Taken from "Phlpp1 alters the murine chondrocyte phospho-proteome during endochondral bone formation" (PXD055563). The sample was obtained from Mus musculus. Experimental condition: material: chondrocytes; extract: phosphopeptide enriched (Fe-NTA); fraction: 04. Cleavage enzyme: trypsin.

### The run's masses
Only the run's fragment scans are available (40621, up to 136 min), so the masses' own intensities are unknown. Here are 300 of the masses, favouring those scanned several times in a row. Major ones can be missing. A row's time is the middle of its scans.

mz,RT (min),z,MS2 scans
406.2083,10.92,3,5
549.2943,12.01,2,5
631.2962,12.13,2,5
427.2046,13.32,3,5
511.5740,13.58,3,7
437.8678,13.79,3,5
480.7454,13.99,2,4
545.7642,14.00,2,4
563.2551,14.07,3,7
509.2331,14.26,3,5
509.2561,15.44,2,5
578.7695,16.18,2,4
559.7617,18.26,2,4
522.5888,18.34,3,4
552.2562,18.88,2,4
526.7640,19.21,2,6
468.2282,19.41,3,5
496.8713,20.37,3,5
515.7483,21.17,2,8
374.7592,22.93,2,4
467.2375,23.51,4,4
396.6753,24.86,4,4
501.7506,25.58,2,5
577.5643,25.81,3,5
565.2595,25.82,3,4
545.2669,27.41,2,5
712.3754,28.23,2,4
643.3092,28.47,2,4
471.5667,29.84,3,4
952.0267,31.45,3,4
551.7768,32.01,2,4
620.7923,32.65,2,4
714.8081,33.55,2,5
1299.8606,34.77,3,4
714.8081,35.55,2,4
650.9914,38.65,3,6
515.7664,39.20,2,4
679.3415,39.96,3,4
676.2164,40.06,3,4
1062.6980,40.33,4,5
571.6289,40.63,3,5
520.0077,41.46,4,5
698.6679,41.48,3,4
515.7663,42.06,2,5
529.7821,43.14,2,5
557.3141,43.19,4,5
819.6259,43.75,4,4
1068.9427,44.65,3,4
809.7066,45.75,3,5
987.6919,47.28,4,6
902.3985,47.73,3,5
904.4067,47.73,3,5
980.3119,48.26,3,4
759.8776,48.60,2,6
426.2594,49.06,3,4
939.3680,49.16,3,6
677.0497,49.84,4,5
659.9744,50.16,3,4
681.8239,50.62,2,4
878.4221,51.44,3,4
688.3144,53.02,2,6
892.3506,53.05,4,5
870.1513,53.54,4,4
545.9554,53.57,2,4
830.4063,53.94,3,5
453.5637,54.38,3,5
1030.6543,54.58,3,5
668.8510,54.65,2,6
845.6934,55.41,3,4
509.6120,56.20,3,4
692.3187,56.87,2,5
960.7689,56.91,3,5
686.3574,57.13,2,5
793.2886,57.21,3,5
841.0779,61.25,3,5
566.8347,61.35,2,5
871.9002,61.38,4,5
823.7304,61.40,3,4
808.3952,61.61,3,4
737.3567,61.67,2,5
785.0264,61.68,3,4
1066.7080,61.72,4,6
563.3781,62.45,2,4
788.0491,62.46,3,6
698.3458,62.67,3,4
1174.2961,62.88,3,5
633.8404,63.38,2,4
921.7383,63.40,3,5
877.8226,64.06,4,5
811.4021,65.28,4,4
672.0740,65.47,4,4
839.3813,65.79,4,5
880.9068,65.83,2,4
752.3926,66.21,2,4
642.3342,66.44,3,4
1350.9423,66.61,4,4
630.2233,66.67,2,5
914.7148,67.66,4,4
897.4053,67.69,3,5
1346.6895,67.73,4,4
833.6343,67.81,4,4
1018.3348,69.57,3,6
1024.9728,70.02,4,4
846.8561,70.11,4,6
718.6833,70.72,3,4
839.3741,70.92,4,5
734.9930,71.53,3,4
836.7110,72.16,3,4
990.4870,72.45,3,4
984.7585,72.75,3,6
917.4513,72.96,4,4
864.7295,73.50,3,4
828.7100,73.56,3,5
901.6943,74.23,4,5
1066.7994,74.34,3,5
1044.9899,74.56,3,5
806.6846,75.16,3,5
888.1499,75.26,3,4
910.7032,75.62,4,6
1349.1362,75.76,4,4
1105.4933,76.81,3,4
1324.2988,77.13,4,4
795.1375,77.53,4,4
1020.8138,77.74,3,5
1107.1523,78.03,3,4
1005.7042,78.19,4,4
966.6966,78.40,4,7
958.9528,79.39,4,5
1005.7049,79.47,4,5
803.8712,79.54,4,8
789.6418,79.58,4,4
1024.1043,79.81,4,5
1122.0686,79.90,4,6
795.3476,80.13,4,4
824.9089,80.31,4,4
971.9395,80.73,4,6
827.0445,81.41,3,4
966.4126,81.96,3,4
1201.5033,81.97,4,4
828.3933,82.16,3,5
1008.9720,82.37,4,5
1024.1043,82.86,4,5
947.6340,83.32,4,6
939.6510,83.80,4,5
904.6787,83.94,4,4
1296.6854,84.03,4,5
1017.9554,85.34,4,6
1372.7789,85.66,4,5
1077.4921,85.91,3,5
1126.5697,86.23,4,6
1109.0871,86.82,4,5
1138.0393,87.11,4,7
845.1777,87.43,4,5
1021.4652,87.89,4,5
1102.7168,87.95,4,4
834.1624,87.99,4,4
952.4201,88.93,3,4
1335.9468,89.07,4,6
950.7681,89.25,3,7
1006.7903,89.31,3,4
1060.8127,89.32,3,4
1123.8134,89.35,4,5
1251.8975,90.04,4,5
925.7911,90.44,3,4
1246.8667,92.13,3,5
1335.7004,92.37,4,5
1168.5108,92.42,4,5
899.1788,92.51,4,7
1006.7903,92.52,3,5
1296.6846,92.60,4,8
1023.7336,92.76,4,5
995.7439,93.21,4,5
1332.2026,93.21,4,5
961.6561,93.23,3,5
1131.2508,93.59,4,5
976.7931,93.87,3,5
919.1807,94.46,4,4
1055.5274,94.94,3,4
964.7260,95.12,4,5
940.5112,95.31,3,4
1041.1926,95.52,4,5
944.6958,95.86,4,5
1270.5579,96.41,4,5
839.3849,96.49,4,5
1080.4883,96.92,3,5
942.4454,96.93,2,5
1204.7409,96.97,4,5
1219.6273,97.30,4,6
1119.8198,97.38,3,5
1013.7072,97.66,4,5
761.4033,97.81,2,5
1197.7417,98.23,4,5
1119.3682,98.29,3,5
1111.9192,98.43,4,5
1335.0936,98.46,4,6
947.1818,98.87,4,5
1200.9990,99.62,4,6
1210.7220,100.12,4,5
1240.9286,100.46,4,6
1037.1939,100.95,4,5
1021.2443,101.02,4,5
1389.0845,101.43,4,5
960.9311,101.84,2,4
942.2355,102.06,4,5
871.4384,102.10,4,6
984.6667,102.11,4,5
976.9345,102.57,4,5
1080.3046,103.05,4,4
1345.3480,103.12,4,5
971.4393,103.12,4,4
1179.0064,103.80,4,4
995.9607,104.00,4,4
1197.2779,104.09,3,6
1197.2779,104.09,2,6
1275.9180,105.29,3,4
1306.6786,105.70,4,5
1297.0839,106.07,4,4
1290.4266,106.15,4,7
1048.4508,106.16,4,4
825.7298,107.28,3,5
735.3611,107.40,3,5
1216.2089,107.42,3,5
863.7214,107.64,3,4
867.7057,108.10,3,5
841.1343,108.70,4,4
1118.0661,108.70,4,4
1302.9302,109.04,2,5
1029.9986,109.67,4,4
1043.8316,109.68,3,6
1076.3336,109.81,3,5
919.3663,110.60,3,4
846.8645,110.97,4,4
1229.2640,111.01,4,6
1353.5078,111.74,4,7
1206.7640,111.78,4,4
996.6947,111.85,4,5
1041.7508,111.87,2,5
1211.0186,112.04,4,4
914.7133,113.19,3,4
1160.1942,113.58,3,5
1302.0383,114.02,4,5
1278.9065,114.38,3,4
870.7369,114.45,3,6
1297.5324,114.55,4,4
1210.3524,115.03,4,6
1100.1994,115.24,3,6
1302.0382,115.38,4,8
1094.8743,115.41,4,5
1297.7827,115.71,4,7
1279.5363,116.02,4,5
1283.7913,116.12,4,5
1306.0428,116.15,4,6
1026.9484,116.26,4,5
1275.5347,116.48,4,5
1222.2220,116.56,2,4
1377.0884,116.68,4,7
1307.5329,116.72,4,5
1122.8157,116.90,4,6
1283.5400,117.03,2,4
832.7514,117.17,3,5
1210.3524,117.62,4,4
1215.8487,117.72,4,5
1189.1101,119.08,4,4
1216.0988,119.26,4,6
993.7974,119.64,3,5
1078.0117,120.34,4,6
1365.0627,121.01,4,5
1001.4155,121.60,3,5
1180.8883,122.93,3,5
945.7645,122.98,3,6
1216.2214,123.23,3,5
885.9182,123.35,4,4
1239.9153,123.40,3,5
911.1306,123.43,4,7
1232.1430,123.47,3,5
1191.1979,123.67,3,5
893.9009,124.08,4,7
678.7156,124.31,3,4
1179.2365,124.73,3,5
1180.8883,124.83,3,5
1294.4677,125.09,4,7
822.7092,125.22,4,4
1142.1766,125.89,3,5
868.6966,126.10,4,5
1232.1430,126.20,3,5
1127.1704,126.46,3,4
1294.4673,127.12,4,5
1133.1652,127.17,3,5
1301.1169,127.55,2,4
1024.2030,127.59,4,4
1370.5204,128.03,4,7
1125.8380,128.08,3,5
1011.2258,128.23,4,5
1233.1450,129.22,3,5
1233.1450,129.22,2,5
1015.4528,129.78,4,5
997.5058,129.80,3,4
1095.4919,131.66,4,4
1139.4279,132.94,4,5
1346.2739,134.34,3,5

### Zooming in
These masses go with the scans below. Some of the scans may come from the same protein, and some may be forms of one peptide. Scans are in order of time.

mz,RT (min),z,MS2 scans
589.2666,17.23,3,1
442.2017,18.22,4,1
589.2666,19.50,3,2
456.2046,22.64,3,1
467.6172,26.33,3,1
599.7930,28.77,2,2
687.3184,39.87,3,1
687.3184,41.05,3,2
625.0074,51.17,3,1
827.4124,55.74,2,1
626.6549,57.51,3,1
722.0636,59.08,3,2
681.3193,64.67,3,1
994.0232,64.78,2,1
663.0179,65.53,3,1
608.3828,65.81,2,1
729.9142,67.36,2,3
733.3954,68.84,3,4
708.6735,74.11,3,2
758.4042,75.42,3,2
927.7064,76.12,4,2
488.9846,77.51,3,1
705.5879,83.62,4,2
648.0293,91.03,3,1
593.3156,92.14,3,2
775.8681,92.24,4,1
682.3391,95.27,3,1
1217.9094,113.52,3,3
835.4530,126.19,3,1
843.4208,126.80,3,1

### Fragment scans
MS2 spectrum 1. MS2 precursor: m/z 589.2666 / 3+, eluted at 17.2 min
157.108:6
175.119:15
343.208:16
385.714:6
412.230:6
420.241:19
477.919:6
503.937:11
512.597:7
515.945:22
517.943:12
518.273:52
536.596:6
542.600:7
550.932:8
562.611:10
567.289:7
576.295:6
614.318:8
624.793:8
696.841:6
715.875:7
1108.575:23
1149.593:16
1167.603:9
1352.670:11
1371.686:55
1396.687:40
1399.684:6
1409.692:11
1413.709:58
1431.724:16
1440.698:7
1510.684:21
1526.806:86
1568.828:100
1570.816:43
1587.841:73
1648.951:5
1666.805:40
Peak annotations: 157.108 y1-H2O; 175.119 y1; 343.208 y3; 385.714 b4++; 412.230 y4-H3PO4; 420.241 b1; 614.318 b3; 624.793 y10-H3PO4++
Interpretation: [+304.2071]-DGHRYS[+79.9663]RS[+79.9663]PAR
Assignment confidence: 45%
Other possibilities: [+304.2071]-DGHRY[+79.9663]SRS[+79.9663]PAR (confidence 40%)
From: CLK4-associating serine/arginine rich protein (Clasrp, Q8CFC7)

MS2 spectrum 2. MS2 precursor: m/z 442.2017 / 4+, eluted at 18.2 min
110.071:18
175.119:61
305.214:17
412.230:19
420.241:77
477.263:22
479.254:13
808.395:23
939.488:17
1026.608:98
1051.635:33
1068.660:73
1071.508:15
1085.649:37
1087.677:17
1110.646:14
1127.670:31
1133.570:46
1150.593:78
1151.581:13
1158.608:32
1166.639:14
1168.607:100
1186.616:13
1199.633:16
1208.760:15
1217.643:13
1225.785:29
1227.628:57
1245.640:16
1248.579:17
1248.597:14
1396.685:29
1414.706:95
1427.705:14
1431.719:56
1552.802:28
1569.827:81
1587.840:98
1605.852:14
Peak annotations: 110.071 immonium H; 175.119 y1; 305.214 intact tag; 412.230 y4-H3PO4; 420.241 b1; 477.263 b2; 1158.608 b7-H3PO4; 1248.579 y10-H3PO4
Interpretation: [+304.2071]-DGHRYS[+79.9663]RS[+79.9663]PAR
Assignment confidence: 55%
Other possibilities: [+304.2071]-DGHRY[+79.9663]SRS[+79.9663]PAR (confidence 30%)
From: CLK4-associating serine/arginine rich protein (Clasrp, Q8CFC7)

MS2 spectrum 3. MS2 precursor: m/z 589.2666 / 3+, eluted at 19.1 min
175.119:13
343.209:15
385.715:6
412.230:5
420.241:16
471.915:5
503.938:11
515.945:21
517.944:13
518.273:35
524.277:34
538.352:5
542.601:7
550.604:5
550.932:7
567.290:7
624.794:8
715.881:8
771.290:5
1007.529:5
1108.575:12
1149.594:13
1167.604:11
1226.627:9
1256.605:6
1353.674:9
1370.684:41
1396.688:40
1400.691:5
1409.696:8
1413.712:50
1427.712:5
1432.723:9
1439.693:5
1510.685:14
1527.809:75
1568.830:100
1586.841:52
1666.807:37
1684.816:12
Peak annotations: 175.119 y1; 343.209 y3; 385.715 b4++; 412.230 y4-H3PO4; 420.241 b1; 624.794 y10-H3PO4++
Interpretation: [+304.2071]-DGHRY[+79.9663]SRS[+79.9663]PAR
Assignment confidence: 45%
Other possibilities: [+304.2071]-DGHRYS[+79.9663]RS[+79.9663]PAR (confidence 40%)
From: CLK4-associating serine/arginine rich protein (Clasrp, Q8CFC7)

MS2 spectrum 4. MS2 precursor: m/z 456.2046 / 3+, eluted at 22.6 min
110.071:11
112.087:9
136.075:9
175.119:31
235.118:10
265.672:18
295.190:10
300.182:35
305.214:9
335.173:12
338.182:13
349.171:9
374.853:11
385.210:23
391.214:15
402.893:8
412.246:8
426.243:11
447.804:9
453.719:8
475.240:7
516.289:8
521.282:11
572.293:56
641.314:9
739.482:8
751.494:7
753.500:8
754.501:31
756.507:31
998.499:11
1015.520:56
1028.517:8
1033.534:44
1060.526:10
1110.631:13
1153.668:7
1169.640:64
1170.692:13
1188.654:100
Peak annotations: 110.071 immonium H; 112.087 immonium R-NH3; 136.075 immonium Y; 175.119 y1; 265.672 b2-H3PO4++; 305.214 intact tag; 338.182 y2; 349.171 b3-H3PO4++; 475.240 y3; 572.293 y4; 641.314 y5-H3PO4
Interpretation: [+304.2071]-S[+79.9663]RS[+79.9663]PHYR
Assignment confidence: 99%
From: CLK4-associating serine/arginine rich protein (Clasrp, Q8CFC7)

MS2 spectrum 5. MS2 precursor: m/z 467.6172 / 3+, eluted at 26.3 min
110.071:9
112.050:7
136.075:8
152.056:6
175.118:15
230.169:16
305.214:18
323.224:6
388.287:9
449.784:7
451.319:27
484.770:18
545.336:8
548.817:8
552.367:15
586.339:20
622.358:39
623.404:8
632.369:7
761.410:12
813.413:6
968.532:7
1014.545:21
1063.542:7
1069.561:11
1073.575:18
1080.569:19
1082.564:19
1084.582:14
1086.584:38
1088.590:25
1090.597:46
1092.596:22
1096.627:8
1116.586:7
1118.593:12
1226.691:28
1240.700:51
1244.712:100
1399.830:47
Peak annotations: 305.214 intact tag; 451.319 y1; 545.336 b2-NH3; 552.367 y2; 623.404 y3; 632.369 b3-NH3; 761.410 b4-NH3
Interpretation: [+304.2071]-RTSEATK[+304.2071]
Assignment confidence: 90%
From: Coatomer subunit delta (Arcn1, Q5XJY5)

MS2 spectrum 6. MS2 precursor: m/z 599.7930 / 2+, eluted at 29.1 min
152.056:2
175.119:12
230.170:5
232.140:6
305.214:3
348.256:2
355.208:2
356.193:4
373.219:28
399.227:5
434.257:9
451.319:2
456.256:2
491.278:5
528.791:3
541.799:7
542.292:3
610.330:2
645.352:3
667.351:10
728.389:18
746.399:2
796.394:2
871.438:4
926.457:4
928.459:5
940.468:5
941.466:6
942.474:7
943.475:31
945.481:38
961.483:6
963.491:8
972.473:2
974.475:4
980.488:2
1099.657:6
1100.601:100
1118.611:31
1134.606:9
Peak annotations: 175.119 y1; 305.214 intact tag; 355.208 y3-H2O; 356.193 y3-NH3; 373.219 y3; 434.257 b1; 456.256 y4-H3PO4; 491.278 b2; 610.330 y6-H3PO4; 645.352 b4; 667.351 y7-H3PO4; 728.389 b5-H3PO4
Interpretation: [+304.2071]-EGPGT[+79.9663]PTR
Assignment confidence: 98%
From: Zinc finger and BTB domain containing 16 (Zbtb16, Q3UQ17)

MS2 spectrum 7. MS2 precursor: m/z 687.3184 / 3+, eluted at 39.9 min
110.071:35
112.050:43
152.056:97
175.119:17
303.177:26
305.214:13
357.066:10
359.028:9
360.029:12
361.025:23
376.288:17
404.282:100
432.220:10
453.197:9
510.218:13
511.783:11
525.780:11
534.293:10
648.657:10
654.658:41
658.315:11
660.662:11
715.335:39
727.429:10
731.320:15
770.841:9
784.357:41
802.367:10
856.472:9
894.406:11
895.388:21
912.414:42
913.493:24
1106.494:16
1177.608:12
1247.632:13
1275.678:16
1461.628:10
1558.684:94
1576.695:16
Peak annotations: 110.071 immonium H; 175.119 y1; 303.177 y2; 305.214 intact tag; 376.288 a1; 404.282 b1; 432.220 y3; 453.197 internal PPEE; 510.218 internal PPEEG; 525.780 b7++; 654.658 parent-H3PO4+++; 658.315 y5; 715.335 y6; 727.429 b4; 731.320 y13-H3PO4++; 784.357 y7-H3PO4; 856.472 b5; 912.414 y8-H3PO4; 913.493 b6; 1106.494 y10-H3PO4; 1247.632 b9-H3PO4; 1461.628 y13-H3PO4; 1558.684 y14-H3PO4
Interpretation: [+304.2071]-VPPEEGHQS[+79.9663]GPEEQR
Assignment confidence: 99%
From: Capping protein-inhibiting regulator of actin dynamics (Cracd, Q5PR69)

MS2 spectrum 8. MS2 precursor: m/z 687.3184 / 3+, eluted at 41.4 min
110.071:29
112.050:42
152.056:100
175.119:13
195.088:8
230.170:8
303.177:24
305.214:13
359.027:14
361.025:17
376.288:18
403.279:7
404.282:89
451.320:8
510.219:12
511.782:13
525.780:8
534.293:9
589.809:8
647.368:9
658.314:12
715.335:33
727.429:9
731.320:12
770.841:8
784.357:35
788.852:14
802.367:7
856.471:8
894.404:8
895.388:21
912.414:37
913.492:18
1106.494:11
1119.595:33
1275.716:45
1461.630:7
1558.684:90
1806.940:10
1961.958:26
The same precursor as scan 7, but 2 min later. The peaks in common include that scan's b4, b5, b6, b7++, y1, y2, y5 and y6.
Peak annotations: 110.071 immonium H; 175.119 y1; 195.088 internal GH; 303.177 y2; 305.214 intact tag; 376.288 a1; 404.282 b1; 510.219 internal PPEEG; 525.780 b7++; 589.809 b8++; 658.314 y5; 715.335 y6; 727.429 b4; 731.320 y13-H3PO4++; 784.357 y7-H3PO4; 856.471 b5; 912.414 y8-H3PO4; 913.492 b6; 1106.494 y10-H3PO4; 1461.630 y13-H3PO4; 1558.684 y14-H3PO4
Interpretation: [+304.2071]-VPPEEGHQS[+79.9663]GPEEQR
Assignment confidence: 99%
From: Capping protein-inhibiting regulator of actin dynamics (Cracd, Q5PR69)

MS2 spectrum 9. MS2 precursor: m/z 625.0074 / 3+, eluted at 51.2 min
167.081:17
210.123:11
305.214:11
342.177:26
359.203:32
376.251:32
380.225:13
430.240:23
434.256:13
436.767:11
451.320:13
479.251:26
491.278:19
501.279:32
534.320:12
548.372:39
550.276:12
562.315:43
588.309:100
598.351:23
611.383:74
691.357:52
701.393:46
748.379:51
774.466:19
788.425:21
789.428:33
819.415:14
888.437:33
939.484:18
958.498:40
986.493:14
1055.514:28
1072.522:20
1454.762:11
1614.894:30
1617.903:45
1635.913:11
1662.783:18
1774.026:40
Peak annotations: 305.214 intact tag; 380.225 b4-H3PO4++; 436.767 b5-H3PO4++; 451.320 y1; 534.320 b2; 548.372 y2; 550.276 b6++; 774.466 y4
Interpretation: [+304.2071]-TQRS[+79.9663]LEPEPK[+304.2071]
Assignment confidence: 90%
From: FH1/FH2 domain-containing protein 1 (Fhod1, Q6P9Q4)

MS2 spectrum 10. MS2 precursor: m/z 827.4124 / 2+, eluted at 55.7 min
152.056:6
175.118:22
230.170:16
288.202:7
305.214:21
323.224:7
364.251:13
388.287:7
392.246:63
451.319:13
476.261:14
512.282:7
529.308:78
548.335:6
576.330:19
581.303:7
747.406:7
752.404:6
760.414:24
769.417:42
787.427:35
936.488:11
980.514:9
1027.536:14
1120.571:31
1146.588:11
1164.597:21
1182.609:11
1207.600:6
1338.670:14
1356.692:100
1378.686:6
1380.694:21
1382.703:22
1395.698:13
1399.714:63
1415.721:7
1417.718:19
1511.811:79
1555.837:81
Peak annotations: 175.118 y1; 288.202 y2; 305.214 intact tag; 364.251 a1; 392.246 b1; 512.282 y5-NH3; 529.308 y5; 548.335 a3; 576.330 b3; 760.414 b5; 980.514 y10-H3PO4; 1027.536 b8-H3PO4; 1164.597 y12-H3PO4
Interpretation: [+304.2071]-SPSPSPTS[+79.9663]PGSLR
Assignment confidence: 90%
Other possibilities: [+304.2071]-SPSPSPT[+79.9663]SPGSLR (confidence 10%)
From: Serine/threonine-protein kinase DCLK1 (Dclk1, Q9JLM8)

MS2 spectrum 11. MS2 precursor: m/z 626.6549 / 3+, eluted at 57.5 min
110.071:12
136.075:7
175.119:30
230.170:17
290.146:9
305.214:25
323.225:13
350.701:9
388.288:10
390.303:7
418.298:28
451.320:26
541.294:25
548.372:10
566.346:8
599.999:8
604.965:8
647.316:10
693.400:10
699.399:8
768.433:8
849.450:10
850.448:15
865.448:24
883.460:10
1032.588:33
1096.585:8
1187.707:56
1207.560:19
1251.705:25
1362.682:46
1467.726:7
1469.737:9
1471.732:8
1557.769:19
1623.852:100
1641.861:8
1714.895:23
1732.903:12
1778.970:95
Peak annotations: 175.119 y1; 290.146 y2; 305.214 intact tag; 390.303 a1; 418.298 b1; 541.294 y6++; 699.399 b4-H3PO4; 1362.682 y9-H3PO4
Interpretation: [+304.2071]-LPS[+79.9663]DTEK[+304.2071]EDR
Assignment confidence: 90%
From: Reticulon-4 (Rtn4, Q99P72)

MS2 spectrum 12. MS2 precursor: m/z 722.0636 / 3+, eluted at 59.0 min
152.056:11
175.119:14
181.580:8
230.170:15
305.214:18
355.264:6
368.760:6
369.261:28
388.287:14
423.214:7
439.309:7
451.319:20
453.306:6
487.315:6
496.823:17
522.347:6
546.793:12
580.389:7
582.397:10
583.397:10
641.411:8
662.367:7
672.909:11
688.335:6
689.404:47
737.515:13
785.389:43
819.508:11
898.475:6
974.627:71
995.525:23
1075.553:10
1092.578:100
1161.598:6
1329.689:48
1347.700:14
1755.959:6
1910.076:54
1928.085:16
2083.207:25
Peak annotations: 175.119 y1; 305.214 intact tag; 369.261 b1++; 453.306 b3++; 546.793 y10++; 641.411 b7-H3PO4++; 688.335 y6; 689.404 parent-H3PO4+++; 737.515 b1; 785.389 y7; 898.475 y8; 974.627 b4-H3PO4; 995.525 y9; 1075.553 y10-NH3; 1092.578 y10; 1161.598 y11-H3PO4; 1329.689 y13-H3PO4
Interpretation: [+304.2071]-K[+304.2071]PAS[+79.9663]PPLPAGQQER
Assignment confidence: 99%
From: Capping protein-inhibiting regulator of actin dynamics (Cracd, Q5PR69)

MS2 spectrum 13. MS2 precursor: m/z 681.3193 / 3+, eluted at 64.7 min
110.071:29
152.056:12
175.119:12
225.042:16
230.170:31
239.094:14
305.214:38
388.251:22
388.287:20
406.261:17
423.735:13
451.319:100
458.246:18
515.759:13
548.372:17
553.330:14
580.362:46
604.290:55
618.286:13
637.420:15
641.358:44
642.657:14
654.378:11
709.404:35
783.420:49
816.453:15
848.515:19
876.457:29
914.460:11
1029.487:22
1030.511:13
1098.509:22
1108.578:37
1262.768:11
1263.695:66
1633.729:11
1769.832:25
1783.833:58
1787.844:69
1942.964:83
Peak annotations: 110.071 immonium H; 305.214 intact tag; 406.261 b1; 423.735 y4++; 451.319 y1; 458.246 y5-H3PO4++; 515.759 y6-H3PO4++; 553.330 b2; 580.362 y2; 618.286 b8-H3PO4++; 654.378 b3; 709.404 y3; 783.420 b4; 914.460 b5; 1029.487 b6; 1030.511 y6-H3PO4; 1098.509 b7-H3PO4
Interpretation: [+304.2071]-TFTEMDS[+79.9663]HEEK[+304.2071]
Assignment confidence: 99%
From: Coatomer subunit delta (Arcn1, Q5XJY5)

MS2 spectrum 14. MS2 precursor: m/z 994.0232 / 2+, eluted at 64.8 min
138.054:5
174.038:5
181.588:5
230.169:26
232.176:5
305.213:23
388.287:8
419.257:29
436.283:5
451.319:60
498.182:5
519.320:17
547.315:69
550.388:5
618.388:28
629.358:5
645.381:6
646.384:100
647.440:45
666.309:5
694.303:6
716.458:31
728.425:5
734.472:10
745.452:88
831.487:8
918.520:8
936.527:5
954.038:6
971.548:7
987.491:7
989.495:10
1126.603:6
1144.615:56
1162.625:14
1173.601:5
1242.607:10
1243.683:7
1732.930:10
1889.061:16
Peak annotations: 305.213 intact tag; 419.257 b1; 451.319 y1; 519.320 a2; 547.315 b2; 550.388 y2; 618.388 a3; 629.358 b3-NH3; 646.384 b3; 647.440 y3; 716.458 y4-H3PO4; 728.425 b4-NH3; 745.452 b4; 831.487 y5-H3PO4; 918.520 y6-H3PO4; 971.548 b6; 1144.615 y8-H3PO4; 1173.601 b8; 1243.683 y9-H3PO4
Interpretation: [+304.2071]-NQVVPESDS[+79.9663]PVK[+304.2071]
Assignment confidence: 95%
From: DNA ligase 1 (Lig1, P37913)

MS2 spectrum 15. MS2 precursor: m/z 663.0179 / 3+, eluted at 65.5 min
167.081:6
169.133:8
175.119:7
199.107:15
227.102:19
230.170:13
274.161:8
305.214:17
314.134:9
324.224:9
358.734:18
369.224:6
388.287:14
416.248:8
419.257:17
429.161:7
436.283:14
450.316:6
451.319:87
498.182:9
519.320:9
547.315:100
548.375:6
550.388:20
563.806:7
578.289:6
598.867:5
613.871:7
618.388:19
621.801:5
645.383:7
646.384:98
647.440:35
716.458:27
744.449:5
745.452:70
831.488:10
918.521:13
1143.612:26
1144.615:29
The same neutral mass as scan 14, at another charge. Shared peaks include scan 14's b1, b2, b3, b4, y1, y2 and y3.
Peak annotations: 199.107 internal PE-CO; 227.102 internal PE; 305.214 intact tag; 314.134 internal PES; 324.224 y3++; 358.734 y4-H3PO4++; 416.248 y5-H3PO4++; 419.257 b1; 429.161 internal PESD; 451.319 y1; 519.320 a2; 547.315 b2; 550.388 y2; 618.388 a3; 621.801 y8++; 646.384 b3; 647.440 y3; 716.458 y4-H3PO4; 745.452 b4; 831.488 y5-H3PO4; 918.521 y6-H3PO4; 1144.615 y8-H3PO4
Interpretation: [+304.2071]-NQVVPESDS[+79.9663]PVK[+304.2071]
Assignment confidence: 99%
From: DNA ligase 1 (Lig1, P37913)

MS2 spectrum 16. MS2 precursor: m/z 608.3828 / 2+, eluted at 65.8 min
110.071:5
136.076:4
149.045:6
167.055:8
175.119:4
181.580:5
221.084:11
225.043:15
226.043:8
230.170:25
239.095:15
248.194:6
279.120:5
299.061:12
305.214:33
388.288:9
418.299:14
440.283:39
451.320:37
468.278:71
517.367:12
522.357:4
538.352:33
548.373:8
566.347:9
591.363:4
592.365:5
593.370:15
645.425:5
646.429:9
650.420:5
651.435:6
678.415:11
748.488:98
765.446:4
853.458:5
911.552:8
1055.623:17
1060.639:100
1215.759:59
Peak annotations: 110.071 immonium H; 175.119 y1; 305.214 intact tag; 418.299 b1; 538.352 y4; 650.420 a3; 651.435 y5; 678.415 b3; 1215.759 parent
Interpretation: [+304.2071]-LM[+15.9949]LLHIR
Assignment confidence: 55%
From: KH homology domain-containing protein 1B (Khdc1b, P0C7A0), if the peptide is right

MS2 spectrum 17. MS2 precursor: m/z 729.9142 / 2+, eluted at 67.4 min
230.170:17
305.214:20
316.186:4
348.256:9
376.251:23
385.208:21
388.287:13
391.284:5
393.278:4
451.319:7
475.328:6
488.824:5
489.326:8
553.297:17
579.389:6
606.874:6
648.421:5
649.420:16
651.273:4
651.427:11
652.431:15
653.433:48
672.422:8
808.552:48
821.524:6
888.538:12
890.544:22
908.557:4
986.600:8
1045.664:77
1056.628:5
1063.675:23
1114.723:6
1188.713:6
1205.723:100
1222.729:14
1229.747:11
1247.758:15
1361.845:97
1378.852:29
Peak annotations: 305.214 intact tag; 348.256 a1; 376.251 b1; 385.208 y4-H3PO4; 488.824 b4++; 553.297 y6-H3PO4; 651.273 y6; 808.552 b2; 1045.664 b5-H2O; 1063.675 b5; 1229.747 b7-H3PO4
Interpretation: [+304.2071]-AK[+304.2071]PASPS[+79.9663]L
Assignment confidence: 60%
Other possibilities: [+304.2071]-AK[+304.2071]PAS[+79.9663]PSL (confidence 40%)
From: Protein bicaudal D homolog 2 (Bicd2, Q921C5)

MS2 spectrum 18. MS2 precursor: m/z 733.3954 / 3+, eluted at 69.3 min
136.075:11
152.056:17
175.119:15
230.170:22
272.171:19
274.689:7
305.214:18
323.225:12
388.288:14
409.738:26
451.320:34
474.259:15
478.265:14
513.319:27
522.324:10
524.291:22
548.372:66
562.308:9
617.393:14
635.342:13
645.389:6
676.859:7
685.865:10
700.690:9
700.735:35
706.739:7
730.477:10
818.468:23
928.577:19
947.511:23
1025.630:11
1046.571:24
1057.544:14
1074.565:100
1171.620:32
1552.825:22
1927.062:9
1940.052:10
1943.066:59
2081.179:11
Peak annotations: 274.689 y2++; 305.214 intact tag; 409.738 b4++; 451.320 y1; 474.259 b5++; 513.319 y7-H3PO4++; 548.372 y2; 562.308 y7++; 617.393 y3-H3PO4; 635.342 b8++; 676.859 b9-H2O++; 685.865 b9++; 700.735 parent-H3PO4+++; 730.477 y4-H3PO4; 818.468 b4; 928.577 y6-H3PO4; 947.511 b5; 1025.630 y7-H3PO4; 1552.825 b11-H3PO4
Interpretation: [+304.2071]-RLEDEQPPTLS[+79.9663]PK[+304.2071]
Assignment confidence: 99%
From: Calcium-activated potassium channel subunit alpha-1 (Kcnma1, Q08460)

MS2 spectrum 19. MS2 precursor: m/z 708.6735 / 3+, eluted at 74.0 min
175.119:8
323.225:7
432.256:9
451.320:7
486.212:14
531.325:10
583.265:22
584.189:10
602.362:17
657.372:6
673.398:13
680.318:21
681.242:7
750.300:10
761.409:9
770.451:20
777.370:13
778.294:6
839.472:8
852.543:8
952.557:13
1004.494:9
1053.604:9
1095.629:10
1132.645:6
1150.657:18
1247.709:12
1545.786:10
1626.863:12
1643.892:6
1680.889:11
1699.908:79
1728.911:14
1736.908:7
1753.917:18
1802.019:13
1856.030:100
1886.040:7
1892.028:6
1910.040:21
Peak annotations: -
Interpretation: no reliable match

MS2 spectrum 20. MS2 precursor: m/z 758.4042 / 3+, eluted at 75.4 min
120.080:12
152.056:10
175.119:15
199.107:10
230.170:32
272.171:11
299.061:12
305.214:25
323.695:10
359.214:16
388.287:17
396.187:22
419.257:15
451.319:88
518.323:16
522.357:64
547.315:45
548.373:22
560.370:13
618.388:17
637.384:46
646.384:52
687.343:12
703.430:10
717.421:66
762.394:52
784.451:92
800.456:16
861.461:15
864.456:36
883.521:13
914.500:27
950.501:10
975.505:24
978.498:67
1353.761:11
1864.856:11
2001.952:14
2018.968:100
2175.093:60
Peak annotations: 120.080 immonium F; 305.214 intact tag; 451.319 y1; 518.323 b3; 762.394 b5; 861.461 b6; 975.505 b7
Interpretation: [+304.2071]-AAAEDVNVTFEDQQK[+304.2071]
Assignment confidence: 65%
Other possibilities: [+304.2071]-QGGVAEENLPPIRNGNFR picked at isotope +1 (confidence 10%)
From: Prefoldin subunit 4 (Pfdn4, Q3UWL8), if the peptide is right

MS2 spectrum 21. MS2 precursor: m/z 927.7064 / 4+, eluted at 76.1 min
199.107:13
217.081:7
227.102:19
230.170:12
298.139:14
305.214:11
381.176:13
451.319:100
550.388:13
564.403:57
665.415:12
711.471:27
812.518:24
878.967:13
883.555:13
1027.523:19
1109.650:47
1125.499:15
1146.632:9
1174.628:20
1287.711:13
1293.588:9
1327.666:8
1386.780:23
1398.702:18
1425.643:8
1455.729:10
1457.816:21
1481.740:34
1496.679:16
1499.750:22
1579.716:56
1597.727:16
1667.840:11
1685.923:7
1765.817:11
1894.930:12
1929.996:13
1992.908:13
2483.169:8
Peak annotations: 199.107 internal TP; 217.081 internal ES; 227.102 internal EP; 298.139 internal PEA; 305.214 intact tag; 451.319 y1; 564.403 y2; 711.471 y3; 812.518 y4; 883.555 y5; 1027.523 b7-H3PO4; 1109.650 y7; 1125.499 b7; 1293.588 b9-H2O; 1327.666 b11-H3PO4; 1398.702 b12-H3PO4; 1425.643 b11; 1496.679 b12; 1499.750 b13-H3PO4; 1579.716 b13-H2O; 1597.727 b13; 1667.840 b15-H3PO4; 1765.817 b15; 1992.908 b18-H2O
Interpretation: [+304.2071]-RHSS[+79.9663]TGDSVGGATPATGSVSGESEPEATFLK[+304.2071]
Assignment confidence: 35%
Other possibilities: [+304.2071]-RHS[+79.9663]STGDSVGGATPATGSVSGESEPEATFLK[+304.2071] (confidence 30%); [+304.2071]-RHSST[+79.9663]GDSVGGATPATGSVSGESEPEATFLK[+304.2071] (confidence 25%)
From: Capping protein-inhibiting regulator of actin dynamics (Cracd, Q5PR69)

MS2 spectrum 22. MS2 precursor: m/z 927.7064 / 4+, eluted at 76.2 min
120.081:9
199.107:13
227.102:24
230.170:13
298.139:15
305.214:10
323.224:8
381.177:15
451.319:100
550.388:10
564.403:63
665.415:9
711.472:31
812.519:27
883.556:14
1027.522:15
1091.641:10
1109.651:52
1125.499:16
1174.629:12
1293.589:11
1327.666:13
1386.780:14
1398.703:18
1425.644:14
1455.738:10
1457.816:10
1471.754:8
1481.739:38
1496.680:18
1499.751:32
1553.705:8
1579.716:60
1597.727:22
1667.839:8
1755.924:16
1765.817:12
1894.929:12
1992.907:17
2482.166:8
Peak annotations: 120.081 immonium F; 199.107 internal TP; 227.102 internal EP; 298.139 internal PEA; 305.214 intact tag; 451.319 y1; 564.403 y2; 711.472 y3; 812.519 y4; 883.556 y5; 1027.522 b7-H3PO4; 1091.641 y7-H2O; 1109.651 y7; 1125.499 b7; 1293.589 b9-H2O; 1327.666 b11-H3PO4; 1398.703 b12-H3PO4; 1425.644 b11; 1496.680 b12; 1499.751 b13-H3PO4; 1579.716 b13-H2O; 1597.727 b13; 1667.839 b15-H3PO4; 1765.817 b15; 1992.907 b18-H2O
Interpretation: [+304.2071]-RHSS[+79.9663]TGDSVGGATPATGSVSGESEPEATFLK[+304.2071]
Assignment confidence: 35%
Other possibilities: [+304.2071]-RHS[+79.9663]STGDSVGGATPATGSVSGESEPEATFLK[+304.2071] (confidence 30%); [+304.2071]-RHSST[+79.9663]GDSVGGATPATGSVSGESEPEATFLK[+304.2071] (confidence 20%)
From: Capping protein-inhibiting regulator of actin dynamics (Cracd, Q5PR69)

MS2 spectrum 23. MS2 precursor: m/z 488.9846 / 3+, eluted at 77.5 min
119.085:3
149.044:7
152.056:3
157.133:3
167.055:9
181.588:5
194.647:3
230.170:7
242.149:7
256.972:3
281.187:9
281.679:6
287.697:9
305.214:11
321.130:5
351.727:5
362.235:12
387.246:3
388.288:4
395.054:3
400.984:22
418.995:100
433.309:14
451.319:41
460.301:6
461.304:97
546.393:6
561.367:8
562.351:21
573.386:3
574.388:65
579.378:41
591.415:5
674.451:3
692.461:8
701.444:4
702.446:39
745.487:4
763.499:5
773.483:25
Peak annotations: 242.149 internal IQ; 281.679 y2-NH3++; 305.214 intact tag; 362.235 b1; 433.309 a2; 451.319 y1; 461.304 b2; 546.393 a3; 561.367 y2-H2O; 562.351 y2-NH3; 574.388 b3; 579.378 y2; 674.451 y3-H2O; 692.461 y3; 702.446 b4; 745.487 y4-H2O; 763.499 y4; 773.483 b5
Interpretation: [+304.2071]-GVIQAIQK[+304.2071]
Assignment confidence: 99%
From: Reticulon-4 (Rtn4, Q99P72)

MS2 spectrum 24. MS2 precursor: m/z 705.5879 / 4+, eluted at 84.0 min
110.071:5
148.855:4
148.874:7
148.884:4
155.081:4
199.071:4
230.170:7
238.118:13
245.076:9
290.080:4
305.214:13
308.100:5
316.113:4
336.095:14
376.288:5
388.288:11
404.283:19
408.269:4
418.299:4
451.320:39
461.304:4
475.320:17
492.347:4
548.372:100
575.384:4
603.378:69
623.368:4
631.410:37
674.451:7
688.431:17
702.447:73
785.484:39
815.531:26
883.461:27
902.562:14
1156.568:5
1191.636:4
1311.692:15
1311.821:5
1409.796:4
Peak annotations: 155.081 internal PG; 245.076 internal ED; 290.080 internal C[+57.0215]E; 305.214 intact tag; 316.113 internal EGE; 336.095 internal PGT[+79.9663]; 376.288 a1; 404.283 b1; 451.320 y1; 475.320 b2; 548.372 y2; 575.384 a3; 603.378 b3; 631.410 y3-H3PO4; 674.451 a4; 688.431 y4-H3PO4; 702.447 b4; 785.484 y5-H3PO4; 815.531 b5; 883.461 y5; 902.562 b6; 1191.636 b8
Interpretation: [+304.2071]-VAQVLSC[+57.0215]EGEDEDEAPGT[+79.9663]PK[+304.2071]
Assignment confidence: 99%
From: DNA ligase 1 (Lig1, P37913)

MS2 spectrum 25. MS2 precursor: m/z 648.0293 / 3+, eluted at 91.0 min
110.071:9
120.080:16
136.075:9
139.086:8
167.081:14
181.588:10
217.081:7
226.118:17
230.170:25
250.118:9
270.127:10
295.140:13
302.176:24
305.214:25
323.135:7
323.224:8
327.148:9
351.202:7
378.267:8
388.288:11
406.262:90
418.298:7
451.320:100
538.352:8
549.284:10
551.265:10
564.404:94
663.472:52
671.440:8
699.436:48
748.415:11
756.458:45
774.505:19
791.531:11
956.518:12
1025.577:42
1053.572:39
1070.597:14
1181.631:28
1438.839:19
Peak annotations: 226.118 internal PQ; 305.214 intact tag; 351.202 internal PPVG; 378.267 a1; 406.262 b1; 451.320 y1; 564.404 y2; 663.472 y3; 671.440 a4; 699.436 b4; 756.458 b5; 774.505 y4-NH3; 791.531 y4; 956.518 b7-H3PO4; 1053.572 b8-H3PO4; 1181.631 b9-H3PO4; 1438.839 y11-H3PO4
Interpretation: [+304.2071]-TPPVGMS[+79.9663]PQVLK[+304.2071]
Assignment confidence: 99%
From: Kinesin-like protein KIF26B (Kif26b, Q7TNC6)

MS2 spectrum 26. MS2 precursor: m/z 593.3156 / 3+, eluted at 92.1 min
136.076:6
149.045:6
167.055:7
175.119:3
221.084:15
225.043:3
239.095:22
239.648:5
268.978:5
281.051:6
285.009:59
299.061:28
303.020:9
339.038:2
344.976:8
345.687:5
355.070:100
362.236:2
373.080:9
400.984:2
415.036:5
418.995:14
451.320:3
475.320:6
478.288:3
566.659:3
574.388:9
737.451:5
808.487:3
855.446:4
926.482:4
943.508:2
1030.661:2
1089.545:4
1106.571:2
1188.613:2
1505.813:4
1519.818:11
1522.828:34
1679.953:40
Peak annotations: 136.076 immonium Y; 175.119 y1; 239.648 y3++; 345.687 y5++; 362.236 b1; 475.320 b2; 478.288 y3; 574.388 b3; 737.451 b4; 808.487 b5; 943.508 y8-H3PO4; 1106.571 y9-H3PO4
Interpretation: [+304.2071]-GIVYAIS[+79.9663]PDRFR
Assignment confidence: 90%
From: Serine/threonine-protein kinase DCLK1 (Dclk1, Q9JLM8)

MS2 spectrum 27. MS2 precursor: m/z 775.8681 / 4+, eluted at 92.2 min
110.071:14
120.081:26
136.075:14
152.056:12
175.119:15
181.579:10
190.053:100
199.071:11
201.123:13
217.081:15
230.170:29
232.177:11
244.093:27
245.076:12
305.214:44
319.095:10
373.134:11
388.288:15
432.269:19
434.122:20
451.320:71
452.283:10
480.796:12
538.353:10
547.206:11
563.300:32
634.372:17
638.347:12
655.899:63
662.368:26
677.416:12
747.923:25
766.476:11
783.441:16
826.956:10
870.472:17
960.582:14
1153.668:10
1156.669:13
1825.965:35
Peak annotations: 120.081 immonium F; 190.053 b1; 201.123 internal SL; 217.081 internal ED-CO; 244.093 internal DQ; 245.076 internal ED; 305.214 intact tag; 319.095 b2; 432.269 y5++; 434.122 b3; 451.320 y1; 480.796 y6++; 547.206 b4; 655.899 y9++; 747.923 y11-H3PO4++; 766.476 y4; 783.441 y12-H3PO4++; 826.956 y13-H3PO4++; 870.472 y14-H3PO4++; 960.582 y6
Interpretation: [+42.0106]-M[+15.9949]EDIDQSSLVSSSADS[+79.9663]PPRPPPAFK[+304.2071]
Assignment confidence: 99%
From: Reticulon-4 (Rtn4, Q99P72)

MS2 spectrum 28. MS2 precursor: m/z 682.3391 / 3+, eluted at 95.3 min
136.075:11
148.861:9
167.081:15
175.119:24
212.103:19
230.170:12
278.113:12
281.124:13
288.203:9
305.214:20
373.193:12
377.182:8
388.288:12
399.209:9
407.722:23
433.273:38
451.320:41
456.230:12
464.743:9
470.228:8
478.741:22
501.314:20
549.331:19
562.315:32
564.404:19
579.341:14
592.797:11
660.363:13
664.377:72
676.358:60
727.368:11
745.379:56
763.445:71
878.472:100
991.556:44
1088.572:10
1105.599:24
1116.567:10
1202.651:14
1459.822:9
Peak annotations: 136.075 immonium Y; 175.119 y1; 212.103 internal PN; 278.113 internal YN; 288.203 y2; 305.214 intact tag; 377.182 internal VYN; 433.273 b1; 501.314 y4; 562.315 b2; 664.377 y5; 676.358 b3; 745.379 b4-H3PO4; 763.445 y6; 878.472 y7; 991.556 y8; 1088.572 y9-NH3; 1105.599 y9; 1202.651 y10
Interpretation: [+304.2071]-QENS[+79.9663]PNLDVYNVIR
Assignment confidence: 99%
From: Layilin (Layn, Q8C351)

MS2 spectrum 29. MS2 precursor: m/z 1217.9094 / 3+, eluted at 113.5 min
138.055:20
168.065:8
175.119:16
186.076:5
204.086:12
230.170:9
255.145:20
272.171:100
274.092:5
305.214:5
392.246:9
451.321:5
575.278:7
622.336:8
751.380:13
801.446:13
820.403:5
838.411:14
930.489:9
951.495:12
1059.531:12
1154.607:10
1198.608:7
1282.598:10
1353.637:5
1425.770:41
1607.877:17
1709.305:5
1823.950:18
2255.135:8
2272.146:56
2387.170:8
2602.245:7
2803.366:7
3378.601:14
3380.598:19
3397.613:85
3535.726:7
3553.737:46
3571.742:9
Peak annotations: 175.119 y1; 255.145 y2-NH3; 272.171 y2; 305.214 intact tag; 392.246 b1; 575.278 y5; 622.336 b3; 751.380 b4; 801.446 y7; 820.403 b5-H2O; 838.411 b5; 930.489 y8; 951.495 b6; 1059.531 y9; 1198.608 y10-NH3; 1282.598 b9; 1353.637 b10; 1425.770 y12; 1607.877 y14-H3PO4; 1823.950 y16-H3PO4; 2272.146 y20-H3PO4; 2387.170 y21-H3PO4; 2803.366 y25-H3PO4
Interpretation: [+304.2071]-STEESLSEDAFTESELS[+79.9663]PIREELLSSEPR
Assignment confidence: 95%
From: Oxidation resistance protein 1 (Oxr1, Q4KMM3)

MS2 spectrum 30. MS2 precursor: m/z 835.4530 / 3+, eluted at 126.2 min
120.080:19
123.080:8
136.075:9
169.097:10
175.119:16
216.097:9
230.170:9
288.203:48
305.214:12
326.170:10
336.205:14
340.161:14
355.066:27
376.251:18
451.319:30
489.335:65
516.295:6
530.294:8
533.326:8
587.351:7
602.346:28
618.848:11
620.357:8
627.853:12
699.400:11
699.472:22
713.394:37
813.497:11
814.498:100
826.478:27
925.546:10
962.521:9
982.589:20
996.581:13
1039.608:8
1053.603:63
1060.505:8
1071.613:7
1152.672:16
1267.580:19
Peak annotations: 169.097 internal PA; 175.119 y1; 216.097 internal NT; 288.203 y2; 305.214 intact tag; 326.170 internal PLD; 340.161 internal PAGN; 376.251 b1; 489.335 b2; 587.351 y5; 699.472 b4; 713.394 y7-H3PO4; 814.498 b5; 826.478 y8-H3PO4; 925.546 y9-H3PO4; 982.589 b7; 996.581 y10-H3PO4; 1039.608 b8; 1053.603 y11-H3PO4; 1152.672 y12-H3PO4
Interpretation: [+304.2071]-ALPLDPAGNTVGAVIGS[+79.9663]ALDLR
Assignment confidence: 99%
From: Putative E3 ubiquitin-protein ligase UNKL (Unkl, Q5FWH2)

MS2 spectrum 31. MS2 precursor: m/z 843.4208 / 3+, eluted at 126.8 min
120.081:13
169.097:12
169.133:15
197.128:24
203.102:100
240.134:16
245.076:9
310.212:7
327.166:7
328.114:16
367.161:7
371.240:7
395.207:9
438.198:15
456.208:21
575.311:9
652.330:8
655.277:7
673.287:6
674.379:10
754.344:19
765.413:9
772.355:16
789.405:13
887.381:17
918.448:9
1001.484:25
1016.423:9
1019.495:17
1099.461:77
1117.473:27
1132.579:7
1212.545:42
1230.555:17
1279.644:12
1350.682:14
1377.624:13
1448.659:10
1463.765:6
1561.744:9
Peak annotations: 120.081 immonium F; 169.097 internal PA; 169.133 internal PV-CO; 197.128 internal PV; 203.102 y2; 240.134 internal PAA; 245.076 internal DE; 310.212 internal PVI; 327.166 internal PAAS; 456.208 internal PAASE; 575.311 b4-H3PO4; 655.277 b4-H2O; 673.287 b4; 674.379 b5-H3PO4; 754.344 b5-H2O; 772.355 b5; 789.405 b6-H3PO4; 887.381 b6; 918.448 b7-H3PO4; 1016.423 b7; 1019.495 b8-H3PO4; 1099.461 b8-H2O; 1117.473 b8; 1132.579 b9-H3PO4; 1212.545 b9-H2O; 1230.555 b9; 1279.644 b10-H3PO4; 1350.682 b11-H3PO4; 1377.624 b10; 1448.659 b11; 1463.765 b12-H3PO4; 1561.744 b12
Interpretation: [+304.2071]-GS[+79.9663]GSVDETLFALPAASEPVIPS
Assignment confidence: 85%
From: Reticulon-4 (Rtn4, Q99P72)

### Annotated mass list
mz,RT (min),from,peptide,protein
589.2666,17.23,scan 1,[+304.2071]-DGHRYS[+79.9663]RS[+79.9663]PAR (site uncertain),Clasrp
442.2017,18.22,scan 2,[+304.2071]-DGHRYS[+79.9663]RS[+79.9663]PAR (site uncertain),Clasrp
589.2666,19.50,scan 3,[+304.2071]-DGHRY[+79.9663]SRS[+79.9663]PAR (site uncertain),Clasrp
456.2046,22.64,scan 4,[+304.2071]-S[+79.9663]RS[+79.9663]PHYR,Clasrp
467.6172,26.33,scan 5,[+304.2071]-RTSEATK[+304.2071],Arcn1
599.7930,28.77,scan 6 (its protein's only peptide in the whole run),[+304.2071]-EGPGT[+79.9663]PTR,Zbtb16 (rests on one peptide)
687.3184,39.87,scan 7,[+304.2071]-VPPEEGHQS[+79.9663]GPEEQR,Cracd
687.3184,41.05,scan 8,[+304.2071]-VPPEEGHQS[+79.9663]GPEEQR,Cracd
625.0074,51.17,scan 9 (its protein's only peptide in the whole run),[+304.2071]-TQRS[+79.9663]LEPEPK[+304.2071],Fhod1 (rests on one peptide)
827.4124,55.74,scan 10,[+304.2071]-SPSPSPTS[+79.9663]PGSLR (site uncertain),Dclk1
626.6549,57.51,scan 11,[+304.2071]-LPS[+79.9663]DTEK[+304.2071]EDR,Rtn4
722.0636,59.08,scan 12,[+304.2071]-K[+304.2071]PAS[+79.9663]PPLPAGQQER,Cracd
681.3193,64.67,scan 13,[+304.2071]-TFTEMDS[+79.9663]HEEK[+304.2071],Arcn1
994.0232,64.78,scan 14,[+304.2071]-NQVVPESDS[+79.9663]PVK[+304.2071],Lig1
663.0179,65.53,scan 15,[+304.2071]-NQVVPESDS[+79.9663]PVK[+304.2071],Lig1
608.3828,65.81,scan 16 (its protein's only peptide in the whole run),[+304.2071]-LM[+15.9949]LLHIR (uncertain),"Khdc1b, if the peptide is right (rests on one peptide)"
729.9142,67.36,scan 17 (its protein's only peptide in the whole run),[+304.2071]-AK[+304.2071]PASPS[+79.9663]L (site uncertain),Bicd2 (rests on one peptide)
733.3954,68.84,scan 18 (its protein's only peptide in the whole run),[+304.2071]-RLEDEQPPTLS[+79.9663]PK[+304.2071],Kcnma1 (rests on one peptide)
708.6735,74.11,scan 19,no label,-
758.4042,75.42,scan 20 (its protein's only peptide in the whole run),[+304.2071]-AAAEDVNVTFEDQQK[+304.2071] (uncertain),"Pfdn4, if the peptide is right (rests on one peptide)"
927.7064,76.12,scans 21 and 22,[+304.2071]-RHSS[+79.9663]TGDSVGGATPATGSVSGESEPEATFLK[+304.2071] (site uncertain),Cracd
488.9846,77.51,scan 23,[+304.2071]-GVIQAIQK[+304.2071],Rtn4
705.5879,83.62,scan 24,[+304.2071]-VAQVLSC[+57.0215]EGEDEDEAPGT[+79.9663]PK[+304.2071],Lig1
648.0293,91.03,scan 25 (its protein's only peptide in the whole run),[+304.2071]-TPPVGMS[+79.9663]PQVLK[+304.2071],Kif26b (rests on one peptide)
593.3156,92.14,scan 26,[+304.2071]-GIVYAIS[+79.9663]PDRFR,Dclk1
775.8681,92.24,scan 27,[+42.0106]-M[+15.9949]EDIDQSSLVSSSADS[+79.9663]PPRPPPAFK[+304.2071],Rtn4
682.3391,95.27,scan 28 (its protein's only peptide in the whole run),[+304.2071]-QENS[+79.9663]PNLDVYNVIR,Layn (rests on one peptide)
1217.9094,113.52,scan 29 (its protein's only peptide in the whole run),[+304.2071]-STEESLSEDAFTESELS[+79.9663]PIREELLSSEPR,Oxr1 (rests on one peptide)
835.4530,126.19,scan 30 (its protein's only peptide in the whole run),[+304.2071]-ALPLDPAGNTVGAVIGS[+79.9663]ALDLR,Unkl (rests on one peptide)
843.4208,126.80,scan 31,[+304.2071]-GS[+79.9663]GSVDETLFALPAASEPVIPS,Rtn4

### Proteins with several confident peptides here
- Scans 1, 2, 3 and 4: 2 peptides of CLK4-associating serine/arginine rich protein (Clasrp, Q8CFC7). These scans cover residues 443-453 and 661-667 of its 668 residues.
- Scans 5 and 13: 2 peptides of Coatomer subunit delta (Arcn1, Q5XJY5). These scans cover residues 132-142 and 257-263 of its 511 residues.
- Scans 7, 8, 12, 21 and 22: 3 peptides of Capping protein-inhibiting regulator of actin dynamics (Cracd, Q5PR69). These scans cover residues 301-315, 932-962 and 1097-1110 of its 1291 residues.
- Scans 10 and 26: 2 peptides of Serine/threonine-protein kinase DCLK1 (Dclk1, Q9JLM8). These scans cover residues 71-82 and 330-342 of its 756 residues.
- Scans 11, 23, 27 and 31: 4 peptides of Reticulon-4 (Rtn4, Q99P72). These scans cover residues 1-25, 164-185, 951-960 and 1029-1036 of its 1162 residues.
- Scans 14, 15 and 24: 2 peptides of DNA ligase 1 (Lig1, P37913). These scans cover residues 43-54 and 60-79 of its 916 residues.